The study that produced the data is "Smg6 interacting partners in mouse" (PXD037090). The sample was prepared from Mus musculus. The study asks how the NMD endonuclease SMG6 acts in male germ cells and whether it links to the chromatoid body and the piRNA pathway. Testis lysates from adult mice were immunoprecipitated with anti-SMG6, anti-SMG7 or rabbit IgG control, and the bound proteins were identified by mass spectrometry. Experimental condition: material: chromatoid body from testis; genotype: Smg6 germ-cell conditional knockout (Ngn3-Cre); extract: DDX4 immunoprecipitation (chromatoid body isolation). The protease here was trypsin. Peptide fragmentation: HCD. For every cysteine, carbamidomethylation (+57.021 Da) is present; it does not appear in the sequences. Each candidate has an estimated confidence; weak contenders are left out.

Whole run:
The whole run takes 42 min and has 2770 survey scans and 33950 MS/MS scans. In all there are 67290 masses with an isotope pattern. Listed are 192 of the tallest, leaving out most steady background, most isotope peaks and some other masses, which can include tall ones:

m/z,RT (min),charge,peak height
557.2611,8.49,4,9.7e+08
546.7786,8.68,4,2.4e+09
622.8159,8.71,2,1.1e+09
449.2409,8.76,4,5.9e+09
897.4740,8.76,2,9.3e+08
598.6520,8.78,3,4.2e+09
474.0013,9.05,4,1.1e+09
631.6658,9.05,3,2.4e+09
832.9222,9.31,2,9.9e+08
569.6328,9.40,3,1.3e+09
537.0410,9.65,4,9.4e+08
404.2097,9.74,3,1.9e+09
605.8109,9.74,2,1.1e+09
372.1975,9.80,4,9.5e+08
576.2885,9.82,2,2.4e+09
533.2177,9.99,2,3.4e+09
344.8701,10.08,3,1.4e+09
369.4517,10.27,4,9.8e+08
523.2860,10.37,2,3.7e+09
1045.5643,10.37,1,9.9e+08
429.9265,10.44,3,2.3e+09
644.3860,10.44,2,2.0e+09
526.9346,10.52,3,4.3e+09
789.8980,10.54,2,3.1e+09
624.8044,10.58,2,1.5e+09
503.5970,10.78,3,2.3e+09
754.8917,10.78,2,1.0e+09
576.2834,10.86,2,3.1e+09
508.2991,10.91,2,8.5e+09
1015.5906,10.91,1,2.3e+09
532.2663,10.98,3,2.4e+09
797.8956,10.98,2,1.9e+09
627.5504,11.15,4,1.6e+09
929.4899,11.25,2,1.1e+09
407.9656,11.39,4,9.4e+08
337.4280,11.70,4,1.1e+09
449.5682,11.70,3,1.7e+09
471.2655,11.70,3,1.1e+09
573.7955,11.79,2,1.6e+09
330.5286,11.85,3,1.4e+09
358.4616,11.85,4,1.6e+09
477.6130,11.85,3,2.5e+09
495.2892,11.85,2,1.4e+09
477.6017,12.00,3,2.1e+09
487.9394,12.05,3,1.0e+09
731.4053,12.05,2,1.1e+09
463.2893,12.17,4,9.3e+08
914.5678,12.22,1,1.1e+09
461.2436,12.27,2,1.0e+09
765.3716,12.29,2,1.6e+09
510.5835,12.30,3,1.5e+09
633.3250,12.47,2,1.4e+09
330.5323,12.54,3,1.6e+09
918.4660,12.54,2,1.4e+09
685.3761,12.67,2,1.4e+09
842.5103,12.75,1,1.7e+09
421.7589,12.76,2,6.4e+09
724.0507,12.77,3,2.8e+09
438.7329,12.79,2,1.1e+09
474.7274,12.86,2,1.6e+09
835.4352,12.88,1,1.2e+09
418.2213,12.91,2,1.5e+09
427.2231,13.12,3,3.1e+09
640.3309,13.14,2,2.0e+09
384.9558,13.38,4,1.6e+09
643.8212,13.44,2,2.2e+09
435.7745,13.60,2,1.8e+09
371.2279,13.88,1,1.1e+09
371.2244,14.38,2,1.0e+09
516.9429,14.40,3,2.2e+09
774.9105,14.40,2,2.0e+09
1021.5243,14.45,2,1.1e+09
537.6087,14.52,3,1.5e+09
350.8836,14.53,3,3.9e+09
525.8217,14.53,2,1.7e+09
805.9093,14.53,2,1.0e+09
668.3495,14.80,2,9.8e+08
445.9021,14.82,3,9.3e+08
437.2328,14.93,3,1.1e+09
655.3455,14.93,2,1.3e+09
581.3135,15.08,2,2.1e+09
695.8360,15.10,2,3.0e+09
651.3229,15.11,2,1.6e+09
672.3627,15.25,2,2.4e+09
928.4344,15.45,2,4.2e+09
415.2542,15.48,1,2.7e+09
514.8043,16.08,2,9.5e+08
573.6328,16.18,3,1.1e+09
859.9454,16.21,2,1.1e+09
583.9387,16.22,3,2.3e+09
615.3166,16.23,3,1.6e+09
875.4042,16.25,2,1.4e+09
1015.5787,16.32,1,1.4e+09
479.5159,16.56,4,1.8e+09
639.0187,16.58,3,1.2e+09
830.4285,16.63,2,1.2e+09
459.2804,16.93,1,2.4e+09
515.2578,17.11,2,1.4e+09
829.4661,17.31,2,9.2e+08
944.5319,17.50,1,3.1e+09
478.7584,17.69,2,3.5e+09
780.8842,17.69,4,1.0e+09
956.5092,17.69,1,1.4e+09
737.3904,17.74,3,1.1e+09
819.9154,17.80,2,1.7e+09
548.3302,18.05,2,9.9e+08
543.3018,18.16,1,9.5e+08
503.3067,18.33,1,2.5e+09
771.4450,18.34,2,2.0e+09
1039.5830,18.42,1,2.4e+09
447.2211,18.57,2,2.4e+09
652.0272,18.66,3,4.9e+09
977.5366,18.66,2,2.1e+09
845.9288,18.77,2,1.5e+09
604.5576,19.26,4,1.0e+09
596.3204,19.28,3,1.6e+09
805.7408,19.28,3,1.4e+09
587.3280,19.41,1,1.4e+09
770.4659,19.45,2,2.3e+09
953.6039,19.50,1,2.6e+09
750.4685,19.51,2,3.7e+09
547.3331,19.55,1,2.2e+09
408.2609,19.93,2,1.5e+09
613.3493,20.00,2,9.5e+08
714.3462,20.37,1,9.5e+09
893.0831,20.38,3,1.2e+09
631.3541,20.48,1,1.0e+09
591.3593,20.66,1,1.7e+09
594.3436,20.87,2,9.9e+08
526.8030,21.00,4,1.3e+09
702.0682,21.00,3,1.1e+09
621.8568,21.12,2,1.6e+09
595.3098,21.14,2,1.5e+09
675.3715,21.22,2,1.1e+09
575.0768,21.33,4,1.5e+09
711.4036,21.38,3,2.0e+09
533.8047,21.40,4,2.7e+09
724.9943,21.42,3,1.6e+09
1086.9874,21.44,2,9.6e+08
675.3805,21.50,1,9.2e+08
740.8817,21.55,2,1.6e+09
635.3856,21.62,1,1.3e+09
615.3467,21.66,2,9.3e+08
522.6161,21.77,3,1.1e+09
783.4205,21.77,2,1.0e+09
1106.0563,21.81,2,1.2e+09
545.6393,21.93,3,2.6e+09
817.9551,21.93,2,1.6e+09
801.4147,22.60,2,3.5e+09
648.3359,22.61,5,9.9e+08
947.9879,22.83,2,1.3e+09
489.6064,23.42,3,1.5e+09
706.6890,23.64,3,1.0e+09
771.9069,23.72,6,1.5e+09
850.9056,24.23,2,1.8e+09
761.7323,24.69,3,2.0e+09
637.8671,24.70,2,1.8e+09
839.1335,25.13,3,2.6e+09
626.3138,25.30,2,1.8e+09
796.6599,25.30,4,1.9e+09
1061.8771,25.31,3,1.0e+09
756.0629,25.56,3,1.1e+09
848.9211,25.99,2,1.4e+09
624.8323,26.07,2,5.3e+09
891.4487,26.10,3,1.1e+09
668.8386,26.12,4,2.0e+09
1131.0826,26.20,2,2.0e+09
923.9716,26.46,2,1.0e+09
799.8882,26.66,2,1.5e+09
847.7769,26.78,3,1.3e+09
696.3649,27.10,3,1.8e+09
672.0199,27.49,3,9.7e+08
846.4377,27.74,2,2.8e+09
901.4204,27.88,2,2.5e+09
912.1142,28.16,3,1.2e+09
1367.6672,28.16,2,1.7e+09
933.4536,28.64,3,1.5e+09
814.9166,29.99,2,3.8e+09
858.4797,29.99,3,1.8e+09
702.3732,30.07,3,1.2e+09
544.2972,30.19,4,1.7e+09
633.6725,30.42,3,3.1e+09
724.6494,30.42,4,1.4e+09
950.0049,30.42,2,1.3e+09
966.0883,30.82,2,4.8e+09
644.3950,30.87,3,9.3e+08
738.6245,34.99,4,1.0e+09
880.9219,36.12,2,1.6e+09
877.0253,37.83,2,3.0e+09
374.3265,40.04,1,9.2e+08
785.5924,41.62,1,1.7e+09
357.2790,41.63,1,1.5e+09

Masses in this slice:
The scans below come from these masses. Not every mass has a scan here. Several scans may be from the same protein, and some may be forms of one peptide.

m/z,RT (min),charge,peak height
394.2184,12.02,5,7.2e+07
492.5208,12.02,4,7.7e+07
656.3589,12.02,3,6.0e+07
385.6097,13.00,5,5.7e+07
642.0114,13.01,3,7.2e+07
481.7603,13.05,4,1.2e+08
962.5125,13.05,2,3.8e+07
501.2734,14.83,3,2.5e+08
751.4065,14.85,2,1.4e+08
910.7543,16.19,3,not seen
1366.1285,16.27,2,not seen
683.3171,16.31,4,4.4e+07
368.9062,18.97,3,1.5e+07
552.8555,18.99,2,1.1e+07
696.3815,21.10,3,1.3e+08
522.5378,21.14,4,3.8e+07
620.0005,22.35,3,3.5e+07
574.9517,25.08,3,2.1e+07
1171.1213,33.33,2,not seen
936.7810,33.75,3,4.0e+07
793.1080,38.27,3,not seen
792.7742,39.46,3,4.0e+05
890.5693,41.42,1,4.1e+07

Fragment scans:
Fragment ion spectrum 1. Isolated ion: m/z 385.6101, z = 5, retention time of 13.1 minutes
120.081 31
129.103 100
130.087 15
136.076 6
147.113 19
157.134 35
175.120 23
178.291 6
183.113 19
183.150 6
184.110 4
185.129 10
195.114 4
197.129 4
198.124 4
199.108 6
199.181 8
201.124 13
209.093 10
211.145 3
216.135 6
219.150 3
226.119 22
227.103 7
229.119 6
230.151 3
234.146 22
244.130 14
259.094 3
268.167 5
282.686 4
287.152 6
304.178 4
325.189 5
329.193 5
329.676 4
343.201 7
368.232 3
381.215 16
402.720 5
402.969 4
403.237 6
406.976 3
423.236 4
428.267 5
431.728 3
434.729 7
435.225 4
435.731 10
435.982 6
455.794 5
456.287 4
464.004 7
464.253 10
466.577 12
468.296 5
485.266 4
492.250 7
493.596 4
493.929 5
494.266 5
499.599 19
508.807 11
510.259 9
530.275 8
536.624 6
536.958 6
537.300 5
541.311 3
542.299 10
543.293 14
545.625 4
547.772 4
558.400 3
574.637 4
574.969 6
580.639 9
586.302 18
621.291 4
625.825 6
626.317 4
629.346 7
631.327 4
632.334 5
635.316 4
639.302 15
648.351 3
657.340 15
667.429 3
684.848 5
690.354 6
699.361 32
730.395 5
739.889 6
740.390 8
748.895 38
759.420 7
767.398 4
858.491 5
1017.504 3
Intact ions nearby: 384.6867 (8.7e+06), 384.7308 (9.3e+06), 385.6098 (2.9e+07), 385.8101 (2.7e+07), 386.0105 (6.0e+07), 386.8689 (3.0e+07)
Matches:
- ALDKVFRPETKEEFSK (0.99)
From: 3 beta-hydroxysteroid dehydrogenase/Delta 5-->4-isomerase type 1 (Hsd3b1, P24815)
Interpreted peaks: 129.103 = y1-H2O, 748.895 = y12^2, 157.134 = a2, 699.361 = y11^2, 120.081 = F immonium, 234.146 = y2, 499.599 = y12^3, 147.113 = y1, 381.215 = y3, 639.302 = y5, 130.087 = y1-NH3, 466.577 = y11^3, 542.299 = y13^3, 185.129 = b2, 580.639 = y14^3, 510.259 = y4, 530.275 = internal FRPE, 740.390 = y12-H2O^2 M+1, 434.729 = y7^2, 343.201 = internal DKV, 492.250 = y4-H2O, 216.135 = y2-H2O, 690.354 = y11-H2O^2, 739.889 = y12-H2O^2, 625.825 = y10^2, 621.291 = y5-H2O, 547.772 = y9^2, 456.287 = internal LDKV, 767.398 = y6

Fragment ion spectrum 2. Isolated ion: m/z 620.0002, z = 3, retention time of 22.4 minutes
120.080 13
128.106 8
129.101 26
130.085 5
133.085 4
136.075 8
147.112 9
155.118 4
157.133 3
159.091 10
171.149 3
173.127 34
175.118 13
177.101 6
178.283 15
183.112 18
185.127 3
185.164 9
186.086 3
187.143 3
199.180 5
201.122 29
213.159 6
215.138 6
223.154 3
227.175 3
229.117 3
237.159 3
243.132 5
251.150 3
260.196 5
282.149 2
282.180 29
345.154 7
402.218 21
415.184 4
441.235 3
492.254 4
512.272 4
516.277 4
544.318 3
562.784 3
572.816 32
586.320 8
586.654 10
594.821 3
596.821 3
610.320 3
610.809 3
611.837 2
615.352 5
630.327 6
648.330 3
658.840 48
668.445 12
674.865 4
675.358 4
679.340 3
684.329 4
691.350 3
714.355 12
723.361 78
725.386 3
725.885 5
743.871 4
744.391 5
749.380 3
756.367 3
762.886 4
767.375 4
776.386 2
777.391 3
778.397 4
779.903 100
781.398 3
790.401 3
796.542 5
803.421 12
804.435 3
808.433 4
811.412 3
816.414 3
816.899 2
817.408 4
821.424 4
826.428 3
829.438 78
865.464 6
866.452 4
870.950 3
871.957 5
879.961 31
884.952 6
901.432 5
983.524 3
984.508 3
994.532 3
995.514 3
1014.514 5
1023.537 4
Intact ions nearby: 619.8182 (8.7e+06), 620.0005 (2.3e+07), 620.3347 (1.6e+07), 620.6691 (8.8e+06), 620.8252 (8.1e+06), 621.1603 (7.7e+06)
Matches:
- VTVLEGDILDAQCLRR (0.99)
From: 3 beta-hydroxysteroid dehydrogenase/Delta 5-->4-isomerase type 1 (Hsd3b1, P24815)
Interpreted peaks: 779.903 = y13^2, 723.361 = y12^2, 829.438 = y14^2, 658.840 = y11^2, 173.127 = a2, 572.816 = y9^2, 879.961 = y15^2, 201.122 = b2, 282.180 = b3-H2O, 402.218 = y6^2, 183.112 = b2-H2O, 175.118 = y1, 803.421 = y6, 185.164 = internal VL-CO, 586.320 = y4-H2O, 630.327 = y10^2, 215.138 = internal LE-CO, 213.159 = internal VL, 901.432 = y7-NH3, 199.180 = internal IL-CO, 1014.514 = y8-NH3, 243.132 = internal LE, 415.184 = internal LEGD, 516.277 = y8^2, 870.950 = y15-H2O^2, 229.117 = internal DI, 227.175 = internal IL

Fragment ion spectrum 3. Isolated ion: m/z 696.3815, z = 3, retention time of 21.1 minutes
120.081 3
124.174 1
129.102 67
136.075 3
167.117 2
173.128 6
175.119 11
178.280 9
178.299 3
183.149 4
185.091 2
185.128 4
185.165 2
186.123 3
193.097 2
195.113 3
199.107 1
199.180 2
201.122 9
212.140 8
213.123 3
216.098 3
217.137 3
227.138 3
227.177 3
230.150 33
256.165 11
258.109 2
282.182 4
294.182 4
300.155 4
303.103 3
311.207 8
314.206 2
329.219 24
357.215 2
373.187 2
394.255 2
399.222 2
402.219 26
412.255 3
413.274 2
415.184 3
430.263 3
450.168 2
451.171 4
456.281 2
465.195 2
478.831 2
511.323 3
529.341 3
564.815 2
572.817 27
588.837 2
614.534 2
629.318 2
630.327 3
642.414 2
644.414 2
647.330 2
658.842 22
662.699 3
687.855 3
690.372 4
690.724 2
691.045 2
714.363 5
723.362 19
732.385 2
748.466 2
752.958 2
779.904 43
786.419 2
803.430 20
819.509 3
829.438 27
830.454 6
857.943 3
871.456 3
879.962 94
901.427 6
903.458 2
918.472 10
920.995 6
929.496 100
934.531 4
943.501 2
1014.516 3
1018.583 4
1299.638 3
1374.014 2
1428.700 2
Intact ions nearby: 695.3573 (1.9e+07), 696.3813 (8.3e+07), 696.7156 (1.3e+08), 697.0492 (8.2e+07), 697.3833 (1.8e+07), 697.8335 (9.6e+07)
Relative to scan 2, the neutral mass is about 229.14 Da heavier. The peaks in common include scan 2's y6^2, y9^2, y10^2, y11^2, y12^2, y13^2, y14^2 and y15^2. Shifted by that mass: that scan's b2 to 430.263 (b4 here).
Matches:
- TKVTVLEGDILDAQCLRR (0.99)
From: 3 beta-hydroxysteroid dehydrogenase/Delta 5-->4-isomerase type 1 (Hsd3b1, P24815)
Interpreted peaks: 929.496 = y16^2, 879.962 = y15^2, 779.904 = y13^2, 230.150 = b2, 829.438 = y14^2, 572.817 = y9^2, 402.219 = y6^2, 329.219 = b3, 658.842 = y11^2, 803.430 = y6, 723.362 = y12^2, 256.165 = b5-H2O^2, 175.119 = y1, 201.122 = internal VT, 311.207 = b3-H2O, 212.140 = b2-H2O, 173.128 = internal VT-CO, 901.427 = y7-NH3, 714.363 = y12-H2O^2, 690.372 = p-H2O^3, 300.155 = internal LEG, 430.263 = b4, 1014.516 = y8-NH3, 871.456 = y15-NH3^2, 213.123 = b2-NH3, 662.699 = y17^3, 1299.638 = y11-NH3, 415.184 = internal LEGD, 412.255 = b4-H2O, 511.323 = b5-H2O, 630.327 = y10^2, 227.177 = internal IL, 1428.700 = y12-NH3, 943.501 = b9, 199.180 = internal IL-CO, 399.222 = internal VLEG, 642.414 = b6, 413.274 = internal VTVL, 314.206 = internal TVL

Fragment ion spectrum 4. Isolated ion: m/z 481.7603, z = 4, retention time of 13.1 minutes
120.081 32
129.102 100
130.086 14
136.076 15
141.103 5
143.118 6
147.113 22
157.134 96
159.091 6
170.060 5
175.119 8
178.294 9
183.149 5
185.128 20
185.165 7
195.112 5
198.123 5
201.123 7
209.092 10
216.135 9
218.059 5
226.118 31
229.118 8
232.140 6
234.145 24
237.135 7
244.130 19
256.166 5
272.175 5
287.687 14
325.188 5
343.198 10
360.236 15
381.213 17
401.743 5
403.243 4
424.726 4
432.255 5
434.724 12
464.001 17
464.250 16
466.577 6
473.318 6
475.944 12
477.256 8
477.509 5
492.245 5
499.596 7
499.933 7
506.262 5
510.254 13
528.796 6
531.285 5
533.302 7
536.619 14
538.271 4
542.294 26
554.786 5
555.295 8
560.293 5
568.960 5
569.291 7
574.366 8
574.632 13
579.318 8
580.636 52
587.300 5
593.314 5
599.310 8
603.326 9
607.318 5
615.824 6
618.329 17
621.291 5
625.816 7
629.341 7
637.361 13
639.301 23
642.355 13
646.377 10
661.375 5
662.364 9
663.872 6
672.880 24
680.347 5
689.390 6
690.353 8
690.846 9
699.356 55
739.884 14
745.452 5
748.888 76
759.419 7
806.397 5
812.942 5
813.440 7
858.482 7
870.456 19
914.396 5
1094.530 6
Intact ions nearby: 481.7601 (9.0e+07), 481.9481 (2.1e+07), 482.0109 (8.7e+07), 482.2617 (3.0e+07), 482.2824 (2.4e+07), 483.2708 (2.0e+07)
Same neutral mass as scan 1, at another charge and at about the same time. Recurring here: scan 1's y7^2, y10^2, y11^2, y11^3, y12^2, y12^3, y13^3 and y14^3.
Matches:
- ALDKVFRPETKEEFSK (0.99)
From: 3 beta-hydroxysteroid dehydrogenase/Delta 5-->4-isomerase type 1 (Hsd3b1, P24815)
Interpreted peaks: 129.102 = y1-H2O, 157.134 = a2, 748.888 = y12^2, 699.356 = y11^2, 580.636 = y14^3, 120.081 = F immonium, 542.294 = y13^3, 234.145 = y2, 639.301 = y5, 147.113 = y1, 185.128 = b2, 870.456 = y14^2, 244.130 = internal DK, 464.001 = y15^4, 618.329 = y15^3, 381.213 = y3, 464.250 = y15^4 M+1, 130.086 = y1-NH3, 739.884 = y12-H2O^2, 510.254 = y4, 434.724 = y7^2, 343.198 = internal DKV, 690.846 = y11-NH3^2, 216.135 = y2-H2O, 229.118 = internal LD, 690.353 = y11-H2O^2, 477.256 = p-H2O^4, 579.318 = b10^2, 499.933 = y12^3 M+1, 813.440 = y13^2 M+1, 499.596 = y12^3, 201.123 = internal LD-CO, 625.816 = y10^2, 528.796 = b9^2, 1094.530 = y9, 466.577 = y11^3, 492.245 = y4-H2O, 621.291 = y5-H2O, 812.942 = y13^2, 593.314 = b15^3, 477.509 = p-H2O^4 M+1, 403.243 = internal VFR
Likely interfering peptide: VALRSDLDTLKGR (3+), giving 175.119 = y1, 232.140 = y2, 360.236 = y3, 473.318 = y4, 574.366 = y5, 642.355 = b6, 689.390 = y6

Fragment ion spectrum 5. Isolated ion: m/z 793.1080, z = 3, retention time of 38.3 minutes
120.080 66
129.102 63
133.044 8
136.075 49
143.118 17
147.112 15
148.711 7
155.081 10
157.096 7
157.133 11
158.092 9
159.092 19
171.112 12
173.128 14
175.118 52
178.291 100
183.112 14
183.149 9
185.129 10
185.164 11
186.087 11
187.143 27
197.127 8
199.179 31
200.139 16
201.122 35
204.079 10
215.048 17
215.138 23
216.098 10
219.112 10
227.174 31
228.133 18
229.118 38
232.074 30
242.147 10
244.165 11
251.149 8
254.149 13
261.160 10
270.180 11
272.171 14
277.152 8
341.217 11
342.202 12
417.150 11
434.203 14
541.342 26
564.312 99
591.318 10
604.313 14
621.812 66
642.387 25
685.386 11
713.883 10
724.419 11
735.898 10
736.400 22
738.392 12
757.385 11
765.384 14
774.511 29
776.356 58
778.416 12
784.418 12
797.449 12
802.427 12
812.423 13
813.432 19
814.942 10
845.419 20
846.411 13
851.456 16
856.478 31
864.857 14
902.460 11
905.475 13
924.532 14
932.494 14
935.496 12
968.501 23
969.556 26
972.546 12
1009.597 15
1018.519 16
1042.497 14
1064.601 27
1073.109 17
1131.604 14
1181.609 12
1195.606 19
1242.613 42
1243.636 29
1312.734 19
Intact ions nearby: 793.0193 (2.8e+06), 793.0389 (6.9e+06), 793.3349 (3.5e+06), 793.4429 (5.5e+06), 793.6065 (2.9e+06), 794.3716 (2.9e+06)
Matches:
- ACQGISVVIHTAAVIDVTGVIPR with an M+1 precursor (0.80)
From: 3 beta-hydroxysteroid dehydrogenase/Delta 5-->4-isomerase type 1 (Hsd3b1, P24815) (or a close relative), if the peptide is right
Interpreted peaks: 175.118 = y1, 856.478 = y8, 232.074 = b2, 1064.601 = y21-NH3^2, 541.342 = y5, 969.556 = y9, 642.387 = y6, 1073.109 = y21^2, 272.171 = y2, 724.419 = y7-NH3, 417.150 = b4, 204.079 = a2, 158.092 = y1-NH3

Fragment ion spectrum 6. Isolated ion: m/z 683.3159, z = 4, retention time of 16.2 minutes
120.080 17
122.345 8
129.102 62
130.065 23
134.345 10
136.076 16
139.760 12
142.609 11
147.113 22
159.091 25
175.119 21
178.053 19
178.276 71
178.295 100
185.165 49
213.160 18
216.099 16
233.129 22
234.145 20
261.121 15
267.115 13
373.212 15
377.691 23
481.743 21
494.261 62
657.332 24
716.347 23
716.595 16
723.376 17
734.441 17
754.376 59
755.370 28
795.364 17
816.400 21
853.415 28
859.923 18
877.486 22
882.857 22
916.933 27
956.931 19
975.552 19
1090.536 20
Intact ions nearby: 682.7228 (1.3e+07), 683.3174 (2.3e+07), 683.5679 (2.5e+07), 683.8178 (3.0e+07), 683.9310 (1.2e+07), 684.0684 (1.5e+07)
Matches:
- IVLNGHEEQNHESTWSDPYPYSK (0.90)
From: 3 beta-hydroxysteroid dehydrogenase/Delta 5-->4-isomerase type 1 (Hsd3b1, P24815)
Interpreted peaks: 129.102 = y1-H2O, 494.261 = y4, 754.376 = y6, 185.165 = a2, 159.091 = W immonium, 657.332 = y5, 377.691 = y6^2, 147.113 = y1, 234.145 = y2, 213.160 = b2, 136.076 = Y immonium

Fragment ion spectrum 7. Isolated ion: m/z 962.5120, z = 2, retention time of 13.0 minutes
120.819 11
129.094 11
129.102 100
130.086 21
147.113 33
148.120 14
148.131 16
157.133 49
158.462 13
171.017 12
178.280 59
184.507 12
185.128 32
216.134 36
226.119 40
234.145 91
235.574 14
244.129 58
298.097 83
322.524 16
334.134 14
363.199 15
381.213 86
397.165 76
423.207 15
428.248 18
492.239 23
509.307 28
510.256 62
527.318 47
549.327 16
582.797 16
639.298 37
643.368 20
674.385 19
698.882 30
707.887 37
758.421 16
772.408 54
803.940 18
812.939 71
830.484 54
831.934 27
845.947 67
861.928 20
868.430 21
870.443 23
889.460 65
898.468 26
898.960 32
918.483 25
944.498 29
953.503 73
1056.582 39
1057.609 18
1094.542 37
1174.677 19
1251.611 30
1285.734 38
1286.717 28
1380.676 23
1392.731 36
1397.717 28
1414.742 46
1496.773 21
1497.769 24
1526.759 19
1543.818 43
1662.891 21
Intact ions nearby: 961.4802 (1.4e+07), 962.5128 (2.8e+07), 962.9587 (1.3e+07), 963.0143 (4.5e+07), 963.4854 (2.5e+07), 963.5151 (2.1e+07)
Same neutral mass as scan 4, in a different charge state and at about the same time. Shared peaks include scan 4's y1, y2, y3, y4, y5, y9, y13^2 and y14^2.
Matches:
- ALDKVFRPETKEEFSK (0.99)
From: 3 beta-hydroxysteroid dehydrogenase/Delta 5-->4-isomerase type 1 (Hsd3b1, P24815)
Interpreted peaks: 129.102 = y1-H2O, 234.145 = y2, 381.213 = y3, 953.503 = p-H2O^2, 812.939 = y13^2, 845.947 = b14^2, 889.460 = b15^2, 510.256 = y4, 244.129 = internal DK, 772.408 = b13^2, 830.484 = b7, 157.133 = a2, 527.318 = b5, 1543.818 = b13, 1056.582 = b9, 1285.734 = b11, 639.298 = y5, 707.887 = b12^2, 1094.542 = y9, 216.134 = y2-H2O, 147.113 = y1, 185.128 = b2, 698.882 = b12-H2O^2, 1397.717 = y11, 509.307 = b5-H2O, 918.483 = y15-NH3^2, 1497.769 = y12 M+1, 492.239 = y4-H2O, 870.443 = y14^2, 1380.676 = y11-NH3, 1496.773 = y12, 130.086 = y1-NH3, 868.430 = y7, 643.368 = b11^2, 861.928 = y14-NH3^2, 674.385 = b6, 803.940 = y13-H2O^2, 428.248 = b4, 363.199 = y3-H2O

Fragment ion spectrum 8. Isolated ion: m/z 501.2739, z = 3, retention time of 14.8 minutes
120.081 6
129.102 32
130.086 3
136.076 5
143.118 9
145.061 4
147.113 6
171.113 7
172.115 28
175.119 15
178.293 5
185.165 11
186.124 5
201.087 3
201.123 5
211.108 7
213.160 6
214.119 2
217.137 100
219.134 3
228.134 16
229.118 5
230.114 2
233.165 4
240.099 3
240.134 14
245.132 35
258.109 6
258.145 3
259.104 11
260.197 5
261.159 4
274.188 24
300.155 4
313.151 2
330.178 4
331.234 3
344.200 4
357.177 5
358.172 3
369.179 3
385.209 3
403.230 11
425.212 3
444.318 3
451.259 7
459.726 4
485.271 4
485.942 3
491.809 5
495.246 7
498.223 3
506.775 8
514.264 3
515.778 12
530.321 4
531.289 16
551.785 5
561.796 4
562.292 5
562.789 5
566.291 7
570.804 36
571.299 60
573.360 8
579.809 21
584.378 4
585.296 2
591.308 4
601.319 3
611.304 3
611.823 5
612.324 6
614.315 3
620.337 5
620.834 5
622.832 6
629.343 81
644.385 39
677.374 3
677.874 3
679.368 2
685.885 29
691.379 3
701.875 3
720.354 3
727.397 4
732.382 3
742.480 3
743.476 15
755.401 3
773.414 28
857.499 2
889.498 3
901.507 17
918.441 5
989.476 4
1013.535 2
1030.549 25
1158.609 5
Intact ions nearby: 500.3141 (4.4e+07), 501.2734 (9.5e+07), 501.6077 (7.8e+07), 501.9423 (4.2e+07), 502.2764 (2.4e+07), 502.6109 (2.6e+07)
Matches:
- MLVQEKELQEVR (0.99)
From: 3 beta-hydroxysteroid dehydrogenase/Delta 5-->4-isomerase type 1 (Hsd3b1, P24815)
Interpreted peaks: 217.137 = a2, 629.343 = y10^2, 571.299 = y9-NH3^2, 570.804 = y9-H2O^2, 245.132 = b2, 685.885 = y11^2, 773.414 = y6, 1030.549 = y8, 274.188 = y2, 579.809 = y9^2, 901.507 = y7, 531.289 = y4, 228.134 = internal VQ, 175.119 = y1, 240.134 = internal EK-H2O, 515.778 = y8^2, 185.165 = internal LV-CO, 403.230 = y3, 506.775 = y8-H2O^2, 451.259 = y7^2, 211.108 = internal EV-H2O, 258.109 = internal QE, 213.160 = internal LV, 1158.609 = y9, 620.834 = y10-NH3^2, 201.123 = internal EV-CO, 620.337 = y10-H2O^2, 357.177 = internal VQE, 229.118 = internal EV, 485.271 = internal VQEK, 344.200 = b3, 514.264 = y4-NH3, 258.145 = internal EK, 240.099 = internal QE-H2O, 677.874 = y11-NH3^2 M+1, 677.374 = y11-NH3^2, 755.401 = y6-H2O, 230.114 = internal QE-CO, 1013.535 = y8-NH3
Likely interfering peptide: SGNVAELALK (2+), giving 145.061 = b2, 147.113 = y1, 259.104 = b3, 260.197 = y2, 331.234 = y3, 358.172 = b4, 444.318 = y4, 573.360 = y5

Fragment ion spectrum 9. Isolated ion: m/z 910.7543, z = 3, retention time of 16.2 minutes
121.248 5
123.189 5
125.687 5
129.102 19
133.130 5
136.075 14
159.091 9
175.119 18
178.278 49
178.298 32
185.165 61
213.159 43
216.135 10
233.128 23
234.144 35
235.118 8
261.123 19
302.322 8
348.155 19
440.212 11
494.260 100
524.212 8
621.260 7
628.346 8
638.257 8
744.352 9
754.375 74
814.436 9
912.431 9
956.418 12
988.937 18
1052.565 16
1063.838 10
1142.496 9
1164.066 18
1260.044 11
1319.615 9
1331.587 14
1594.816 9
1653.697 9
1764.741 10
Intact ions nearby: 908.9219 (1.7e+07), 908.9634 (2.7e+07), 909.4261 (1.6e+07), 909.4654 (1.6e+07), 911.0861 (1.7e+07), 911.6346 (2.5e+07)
The same neutral mass as scan 6, in a different charge state and at about the same time. The peaks in common include scan 6's b2, y2, y4 and y6.
Matches:
- IVLNGHEEQNHESTWSDPYPYSK (0.90)
From: 3 beta-hydroxysteroid dehydrogenase/Delta 5-->4-isomerase type 1 (Hsd3b1, P24815)
Interpreted peaks: 494.260 = y4, 754.375 = y6, 185.165 = a2, 213.159 = b2, 234.144 = y2, 233.128 = internal PY-CO, 129.102 = y1-H2O, 261.123 = internal PY, 348.155 = internal PYS, 988.937 = b17^2, 136.075 = Y immonium, 216.135 = y2-H2O, 159.091 = W immonium, 744.352 = b13^2, 524.212 = internal HEEQ

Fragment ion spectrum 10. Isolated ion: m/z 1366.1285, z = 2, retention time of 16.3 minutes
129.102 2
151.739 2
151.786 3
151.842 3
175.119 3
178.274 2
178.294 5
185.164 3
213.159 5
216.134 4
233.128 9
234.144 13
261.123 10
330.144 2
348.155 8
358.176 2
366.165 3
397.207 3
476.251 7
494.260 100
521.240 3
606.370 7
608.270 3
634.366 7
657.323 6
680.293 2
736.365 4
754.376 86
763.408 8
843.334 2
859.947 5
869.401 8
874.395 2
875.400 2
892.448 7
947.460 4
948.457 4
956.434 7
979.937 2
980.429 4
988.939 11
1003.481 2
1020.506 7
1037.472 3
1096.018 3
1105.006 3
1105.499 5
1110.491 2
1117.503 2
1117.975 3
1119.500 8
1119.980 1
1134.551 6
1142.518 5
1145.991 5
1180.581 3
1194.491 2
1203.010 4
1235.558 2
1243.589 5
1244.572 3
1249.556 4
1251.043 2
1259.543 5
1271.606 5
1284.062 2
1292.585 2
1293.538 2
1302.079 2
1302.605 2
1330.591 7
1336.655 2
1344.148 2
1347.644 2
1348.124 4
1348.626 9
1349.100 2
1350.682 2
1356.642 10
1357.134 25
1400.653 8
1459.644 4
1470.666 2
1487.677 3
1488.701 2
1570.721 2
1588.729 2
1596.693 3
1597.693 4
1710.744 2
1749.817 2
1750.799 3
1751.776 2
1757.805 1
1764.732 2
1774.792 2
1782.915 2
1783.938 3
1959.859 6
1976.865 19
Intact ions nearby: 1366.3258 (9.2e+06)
Matches:
- IVLNGHEEQNHESTWSDPYPYSK with an M+1 precursor (0.99)
From: 3 beta-hydroxysteroid dehydrogenase/Delta 5-->4-isomerase type 1 (Hsd3b1, P24815)
Interpreted peaks: 494.260 = y4, 754.376 = y6, 1976.865 = b17, 234.144 = y2, 988.939 = b17^2, 261.123 = internal PY, 233.128 = internal PY-CO, 763.408 = b7, 1400.653 = b12, 348.155 = internal PYS, 869.401 = y7, 1020.506 = b9, 634.366 = b6, 476.251 = y4-H2O, 956.434 = y8, 606.370 = a6, 1330.591 = y11, 892.448 = b8, 657.323 = y5, 1134.551 = b10, 1959.859 = b17-NH3, 1145.991 = y19^2, 1259.543 = y21^2, 1271.606 = b11, 213.159 = b2, 1142.518 = y9, 1459.644 = y12, 980.429 = b17-NH3^2, 1203.010 = y20^2, 736.365 = y6-H2O, 216.134 = y2-H2O, 1597.693 = y13 M+1, 1487.677 = b13, 185.164 = a2, 1596.693 = y13, 521.240 = internal PYPY, 397.207 = y3, 1037.472 = b18^2, 608.270 = internal PYPYS, 1588.729 = b14, 1710.744 = y14, 1570.721 = b14-H2O, 1284.062 = b22-NH3^2, 979.937 = b17-H2O^2, 358.176 = internal PYP, 129.102 = y1-H2O, 1194.491 = y20-NH3^2, 1251.043 = y21-NH3^2, 1470.666 = b13-NH3, 1110.491 = b19-NH3^2, 330.144 = internal PYS-H2O, 1003.481 = b9-NH3

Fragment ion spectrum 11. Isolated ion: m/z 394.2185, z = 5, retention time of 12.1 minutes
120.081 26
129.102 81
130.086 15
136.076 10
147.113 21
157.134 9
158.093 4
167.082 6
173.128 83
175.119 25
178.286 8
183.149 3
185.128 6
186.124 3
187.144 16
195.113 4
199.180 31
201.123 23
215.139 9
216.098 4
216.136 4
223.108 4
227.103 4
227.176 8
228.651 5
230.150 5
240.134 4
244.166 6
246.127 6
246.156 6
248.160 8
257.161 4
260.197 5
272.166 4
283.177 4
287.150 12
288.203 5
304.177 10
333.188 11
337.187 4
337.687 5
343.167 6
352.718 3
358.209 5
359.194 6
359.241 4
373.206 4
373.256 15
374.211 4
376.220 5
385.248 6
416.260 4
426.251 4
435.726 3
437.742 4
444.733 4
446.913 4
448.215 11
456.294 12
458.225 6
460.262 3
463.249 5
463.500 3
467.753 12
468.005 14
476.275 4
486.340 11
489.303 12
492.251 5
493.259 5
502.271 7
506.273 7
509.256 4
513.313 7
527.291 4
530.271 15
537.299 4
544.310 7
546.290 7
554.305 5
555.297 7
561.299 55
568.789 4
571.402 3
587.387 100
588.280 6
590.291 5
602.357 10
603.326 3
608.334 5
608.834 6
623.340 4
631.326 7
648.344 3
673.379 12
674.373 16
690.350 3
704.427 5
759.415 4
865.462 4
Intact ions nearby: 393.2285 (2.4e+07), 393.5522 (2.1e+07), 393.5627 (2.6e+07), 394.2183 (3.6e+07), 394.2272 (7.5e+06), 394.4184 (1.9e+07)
Matches:
- VFRPETKEEFSKLQTK (0.90)
From: 3 beta-hydroxysteroid dehydrogenase/Delta 5-->4-isomerase type 1 (Hsd3b1, P24815)
Interpreted peaks: 129.102 = y1-H2O, 120.081 = F immonium, 147.113 = y1, 130.086 = y1-NH3, 489.303 = y4, 248.160 = y2, 546.290 = y9-H2O^2, 555.297 = y9^2, 359.194 = y3-NH3, 704.427 = y6, 358.209 = y3-H2O, 376.220 = y3, 230.150 = y2-H2O, 446.913 = y11^3, 623.340 = y15^3, 426.251 = y7^2, 352.718 = y6^2

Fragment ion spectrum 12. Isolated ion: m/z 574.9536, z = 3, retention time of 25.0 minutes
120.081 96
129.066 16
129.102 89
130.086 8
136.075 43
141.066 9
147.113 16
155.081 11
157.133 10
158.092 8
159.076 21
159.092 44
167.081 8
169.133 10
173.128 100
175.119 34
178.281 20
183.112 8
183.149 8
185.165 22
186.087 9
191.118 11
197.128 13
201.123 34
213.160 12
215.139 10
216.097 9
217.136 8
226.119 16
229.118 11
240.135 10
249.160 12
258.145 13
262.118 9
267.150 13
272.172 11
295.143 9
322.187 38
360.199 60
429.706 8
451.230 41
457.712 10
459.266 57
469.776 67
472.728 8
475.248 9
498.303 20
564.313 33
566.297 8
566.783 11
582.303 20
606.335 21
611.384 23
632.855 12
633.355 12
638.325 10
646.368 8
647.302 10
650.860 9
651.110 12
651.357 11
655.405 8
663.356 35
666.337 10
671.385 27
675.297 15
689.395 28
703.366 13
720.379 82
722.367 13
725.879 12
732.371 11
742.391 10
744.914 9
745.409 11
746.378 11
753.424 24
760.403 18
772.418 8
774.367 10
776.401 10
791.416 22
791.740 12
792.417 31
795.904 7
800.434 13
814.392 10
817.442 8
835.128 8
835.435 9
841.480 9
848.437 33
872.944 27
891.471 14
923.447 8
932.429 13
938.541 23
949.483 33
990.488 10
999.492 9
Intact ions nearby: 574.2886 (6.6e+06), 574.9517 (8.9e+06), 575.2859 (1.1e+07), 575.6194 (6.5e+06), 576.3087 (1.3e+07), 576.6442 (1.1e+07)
Matches:
- AGWSCLVTGAGGFVGQR (0.99)
From: 3 beta-hydroxysteroid dehydrogenase/Delta 5-->4-isomerase type 1 (Hsd3b1, P24815)
Interpreted peaks: 120.081 = F immonium, 720.379 = y7, 360.199 = y3, 459.266 = y4, 159.092 = W immonium, 663.356 = y6, 175.119 = y1, 848.437 = y9, 949.483 = y10, 791.416 = y8, 606.335 = y5, 129.066 = b2, 675.297 = b6, 258.145 = internal VTG, 932.429 = b9, 240.135 = internal VTG-H2O, 647.302 = a6, 774.367 = b7, 475.248 = y10^2, 186.087 = internal GAG, 262.118 = internal GGF, 158.092 = y1-NH3

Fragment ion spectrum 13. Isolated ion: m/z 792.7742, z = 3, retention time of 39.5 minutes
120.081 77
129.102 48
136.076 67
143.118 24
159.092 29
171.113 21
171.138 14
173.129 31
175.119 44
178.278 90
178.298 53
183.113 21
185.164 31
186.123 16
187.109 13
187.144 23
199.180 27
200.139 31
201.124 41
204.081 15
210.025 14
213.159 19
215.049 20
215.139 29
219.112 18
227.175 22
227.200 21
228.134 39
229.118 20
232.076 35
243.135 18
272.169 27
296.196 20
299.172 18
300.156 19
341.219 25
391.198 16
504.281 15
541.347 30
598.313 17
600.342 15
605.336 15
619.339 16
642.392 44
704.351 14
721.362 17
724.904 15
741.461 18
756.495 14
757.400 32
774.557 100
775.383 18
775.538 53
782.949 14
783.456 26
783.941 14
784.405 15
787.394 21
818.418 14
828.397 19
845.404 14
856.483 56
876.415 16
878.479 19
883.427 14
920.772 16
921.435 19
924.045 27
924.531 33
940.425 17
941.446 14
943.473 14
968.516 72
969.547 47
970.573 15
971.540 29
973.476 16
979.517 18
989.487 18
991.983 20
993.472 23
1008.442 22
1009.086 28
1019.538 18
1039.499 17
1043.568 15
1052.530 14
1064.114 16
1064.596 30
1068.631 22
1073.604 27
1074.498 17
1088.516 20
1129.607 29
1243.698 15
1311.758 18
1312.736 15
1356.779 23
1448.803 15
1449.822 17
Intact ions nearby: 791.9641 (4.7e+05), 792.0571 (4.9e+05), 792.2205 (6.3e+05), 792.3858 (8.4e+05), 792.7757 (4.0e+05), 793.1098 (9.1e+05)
Matches:
- ACQGISVVIHTAAVIDVTGVIPR (0.99)
From: 3 beta-hydroxysteroid dehydrogenase/Delta 5-->4-isomerase type 1 (Hsd3b1, P24815) (or a close relative)
Interpreted peaks: 856.483 = y8, 175.119 = y1, 642.392 = y6, 232.076 = b2, 1064.596 = y21-NH3^2, 541.347 = y5, 1009.086 = y20^2, 272.169 = y2, 924.045 = y18^2, 1068.631 = y10, 1311.758 = y13, 741.461 = y7, 1064.114 = y21-H2O^2, 724.904 = y14^2, 204.081 = a2, 1448.803 = y14, 818.418 = b16^2

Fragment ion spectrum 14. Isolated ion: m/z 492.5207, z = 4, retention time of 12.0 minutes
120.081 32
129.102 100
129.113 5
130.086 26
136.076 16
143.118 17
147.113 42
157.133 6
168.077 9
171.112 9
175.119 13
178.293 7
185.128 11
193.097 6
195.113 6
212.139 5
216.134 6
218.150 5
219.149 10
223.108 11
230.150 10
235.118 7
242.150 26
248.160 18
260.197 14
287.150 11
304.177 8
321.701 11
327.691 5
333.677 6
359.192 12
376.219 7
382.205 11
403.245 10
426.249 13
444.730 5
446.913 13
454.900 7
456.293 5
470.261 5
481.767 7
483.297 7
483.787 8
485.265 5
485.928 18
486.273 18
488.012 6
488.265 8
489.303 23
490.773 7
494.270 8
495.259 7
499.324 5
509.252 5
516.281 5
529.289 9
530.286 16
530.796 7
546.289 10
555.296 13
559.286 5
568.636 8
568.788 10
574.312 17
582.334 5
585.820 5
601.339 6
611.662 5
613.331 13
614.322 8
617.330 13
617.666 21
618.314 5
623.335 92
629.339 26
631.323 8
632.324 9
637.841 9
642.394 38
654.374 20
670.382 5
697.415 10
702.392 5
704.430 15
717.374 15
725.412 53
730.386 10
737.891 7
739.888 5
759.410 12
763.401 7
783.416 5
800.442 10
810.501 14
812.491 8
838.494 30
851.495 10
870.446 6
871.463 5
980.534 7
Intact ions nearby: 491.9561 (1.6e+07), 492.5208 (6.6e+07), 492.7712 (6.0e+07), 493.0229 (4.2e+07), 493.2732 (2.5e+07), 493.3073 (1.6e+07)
Same neutral mass as scan 11, at another charge and at about the same time. Recurring here: that scan's y2, y3, y4, y6, y7^2, y9^2, y11^3 and y15^3.
Matches:
- VFRPETKEEFSKLQTK (0.99)
From: 3 beta-hydroxysteroid dehydrogenase/Delta 5-->4-isomerase type 1 (Hsd3b1, P24815)
Interpreted peaks: 129.102 = y1-H2O, 623.335 = y15^3, 147.113 = y1, 120.081 = F immonium, 629.339 = b5, 130.086 = y1-NH3, 489.303 = y4, 248.160 = y2, 574.312 = y14^3, 704.430 = y6, 426.249 = y7^2, 446.913 = y11^3, 555.296 = y9^2, 359.192 = y3-NH3, 546.289 = y9-H2O^2, 219.149 = a2, 230.150 = y2-H2O, 851.495 = y7, 403.245 = b3, 730.386 = b6, 632.324 = b10^2, 488.265 = p-NH3^4, 494.270 = b8^2, 376.219 = y3, 481.767 = y8-H2O^2, 980.534 = y8, 490.773 = y8^2, 488.012 = p-H2O^4, 485.265 = b8-H2O^2, 702.392 = a6, 739.888 = b12^2, 129.113 = R immonium

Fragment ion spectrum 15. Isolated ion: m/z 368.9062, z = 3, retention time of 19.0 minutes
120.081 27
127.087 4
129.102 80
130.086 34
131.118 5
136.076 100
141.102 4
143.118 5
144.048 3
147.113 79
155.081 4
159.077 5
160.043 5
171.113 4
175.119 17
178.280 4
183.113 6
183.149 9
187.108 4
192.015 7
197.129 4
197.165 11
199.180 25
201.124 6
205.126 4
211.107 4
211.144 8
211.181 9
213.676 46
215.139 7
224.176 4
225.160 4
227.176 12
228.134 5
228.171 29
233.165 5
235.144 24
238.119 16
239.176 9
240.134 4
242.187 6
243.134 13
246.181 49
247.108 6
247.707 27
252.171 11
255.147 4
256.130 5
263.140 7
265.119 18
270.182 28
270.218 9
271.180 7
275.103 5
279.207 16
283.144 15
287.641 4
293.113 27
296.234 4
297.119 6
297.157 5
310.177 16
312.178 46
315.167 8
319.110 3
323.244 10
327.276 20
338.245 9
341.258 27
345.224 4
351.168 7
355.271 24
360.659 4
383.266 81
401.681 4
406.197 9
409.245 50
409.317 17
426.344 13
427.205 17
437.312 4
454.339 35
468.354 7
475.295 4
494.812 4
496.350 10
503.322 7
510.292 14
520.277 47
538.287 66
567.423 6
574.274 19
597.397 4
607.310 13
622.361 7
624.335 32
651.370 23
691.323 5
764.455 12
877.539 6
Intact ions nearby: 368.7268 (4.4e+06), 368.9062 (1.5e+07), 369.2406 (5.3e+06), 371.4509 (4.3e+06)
Matches:
- VKLILEYVK (0.99)
From: COP9 signalosome complex subunit 6 (Cops6, O88545)
Interpreted peaks: 136.076 = Y immonium, 129.102 = y1-H2O, 147.113 = y1, 538.287 = y4, 409.245 = y3, 246.181 = y2, 520.277 = y4-H2O, 454.339 = b4, 130.086 = y1-NH3, 228.171 = b2, 341.258 = b3, 355.271 = internal KLI, 651.370 = y5, 426.344 = a4, 764.455 = y6, 323.244 = b3-H2O, 406.197 = internal LEY, 211.144 = b2-NH3, 503.322 = y8^2, 468.354 = internal KLIL, 877.539 = y7, 567.423 = b5, 494.812 = y8-NH3^2, 205.126 = y3^2, 437.312 = b4-NH3

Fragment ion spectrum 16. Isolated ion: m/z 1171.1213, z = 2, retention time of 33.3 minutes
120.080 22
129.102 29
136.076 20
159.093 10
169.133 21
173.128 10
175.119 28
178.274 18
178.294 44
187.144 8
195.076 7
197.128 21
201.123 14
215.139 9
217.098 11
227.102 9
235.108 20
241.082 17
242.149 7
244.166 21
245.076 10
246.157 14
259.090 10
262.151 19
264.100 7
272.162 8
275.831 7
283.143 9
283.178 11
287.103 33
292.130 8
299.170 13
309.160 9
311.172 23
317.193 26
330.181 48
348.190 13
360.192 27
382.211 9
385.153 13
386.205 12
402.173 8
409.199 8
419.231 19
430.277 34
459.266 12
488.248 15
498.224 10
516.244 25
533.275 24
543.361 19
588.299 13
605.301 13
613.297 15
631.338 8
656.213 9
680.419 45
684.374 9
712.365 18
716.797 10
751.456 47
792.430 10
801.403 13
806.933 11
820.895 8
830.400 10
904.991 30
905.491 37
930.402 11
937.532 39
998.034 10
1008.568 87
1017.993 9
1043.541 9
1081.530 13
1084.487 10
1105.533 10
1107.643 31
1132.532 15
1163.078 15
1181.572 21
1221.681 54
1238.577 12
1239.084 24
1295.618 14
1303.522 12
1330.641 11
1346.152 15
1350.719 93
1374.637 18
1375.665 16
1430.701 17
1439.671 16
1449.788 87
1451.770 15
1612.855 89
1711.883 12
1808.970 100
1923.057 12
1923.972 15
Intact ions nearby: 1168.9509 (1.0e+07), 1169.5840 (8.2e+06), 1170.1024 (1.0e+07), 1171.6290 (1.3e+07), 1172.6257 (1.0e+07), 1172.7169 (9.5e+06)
Matches:
- FSIANPVYVENVAWAHILAAR (0.90)
From: 3 beta-hydroxysteroid dehydrogenase/Delta 5-->4-isomerase type 1 (Hsd3b1, P24815)
Interpreted peaks: 1808.970 = y16, 1350.719 = y12, 1612.855 = y14, 1449.788 = y13, 1008.568 = y9, 1221.681 = y11, 330.181 = b3-H2O, 751.456 = y7, 680.419 = y6, 937.532 = y8, 905.491 = y16^2 M+1, 430.277 = y4, 1107.643 = y10, 904.991 = y16^2, 175.119 = y1, 360.192 = internal PVY, 317.193 = y3, 516.244 = b5-NH3, 533.275 = b5, 311.172 = internal NPV, 120.080 = F immonium, 169.133 = internal PV-CO, 197.128 = internal PV, 235.108 = b2, 136.076 = Y immonium, 419.231 = b4, 543.361 = y5, 712.365 = b7-NH3, 613.297 = b6-NH3, 201.123 = internal SI, 246.157 = y2, 299.170 = internal IAN, 348.190 = b3, 588.299 = internal PVYVE, 386.205 = internal SIAN, 806.933 = y14^2, 217.098 = b2-H2O, 173.128 = internal SI-CO, 159.093 = W immonium, 382.211 = internal ANPV, 272.162 = internal SIA

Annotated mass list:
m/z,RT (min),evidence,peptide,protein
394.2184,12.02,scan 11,VFRPETKEEFSKLQTK,Hsd3b1
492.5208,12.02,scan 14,VFRPETKEEFSKLQTK,Hsd3b1
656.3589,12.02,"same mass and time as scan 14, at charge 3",VFRPETKEEFSKLQTK,Hsd3b1
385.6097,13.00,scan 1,ALDKVFRPETKEEFSK,Hsd3b1
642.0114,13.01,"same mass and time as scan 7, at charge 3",ALDKVFRPETKEEFSK,Hsd3b1
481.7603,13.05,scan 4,ALDKVFRPETKEEFSK,Hsd3b1
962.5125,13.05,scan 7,ALDKVFRPETKEEFSK,Hsd3b1
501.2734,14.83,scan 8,MLVQEKELQEVR,Hsd3b1
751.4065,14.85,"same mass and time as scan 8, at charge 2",MLVQEKELQEVR,Hsd3b1
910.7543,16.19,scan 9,IVLNGHEEQNHESTWSDPYPYSK,Hsd3b1
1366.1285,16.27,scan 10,IVLNGHEEQNHESTWSDPYPYSK with an M+1 precursor,Hsd3b1
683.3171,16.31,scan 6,IVLNGHEEQNHESTWSDPYPYSK,Hsd3b1
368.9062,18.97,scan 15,VKLILEYVK,Cops6
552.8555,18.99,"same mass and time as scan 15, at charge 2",VKLILEYVK,Cops6
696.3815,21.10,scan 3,TKVTVLEGDILDAQCLRR,Hsd3b1
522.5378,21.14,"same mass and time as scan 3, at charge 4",TKVTVLEGDILDAQCLRR,Hsd3b1
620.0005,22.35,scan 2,VTVLEGDILDAQCLRR,Hsd3b1
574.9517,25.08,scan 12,AGWSCLVTGAGGFVGQR,Hsd3b1
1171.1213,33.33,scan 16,FSIANPVYVENVAWAHILAAR,Hsd3b1
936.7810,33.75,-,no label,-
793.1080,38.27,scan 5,ACQGISVVIHTAAVIDVTGVIPR with an M+1 precursor (uncertain),"Hsd3b1 (or a close relative), if the peptide is right"
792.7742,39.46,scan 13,ACQGISVVIHTAAVIDVTGVIPR,Hsd3b1 (or a close relative)
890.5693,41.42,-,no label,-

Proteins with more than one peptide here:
- Scans 1, 2, 3, 4, 6, 7, 8, 9, 10, 11, 12, 13, 14 and 16: 9 peptides of 3 beta-hydroxysteroid dehydrogenase/Delta 5-->4-isomerase type 1 (Hsd3b1, P24815). These scans cover residues 2-18, 22-94, 137-159 and 218-238 of its 373 residues. 1 of the peptides could also come from a close relative. Scan 5 may belong here too.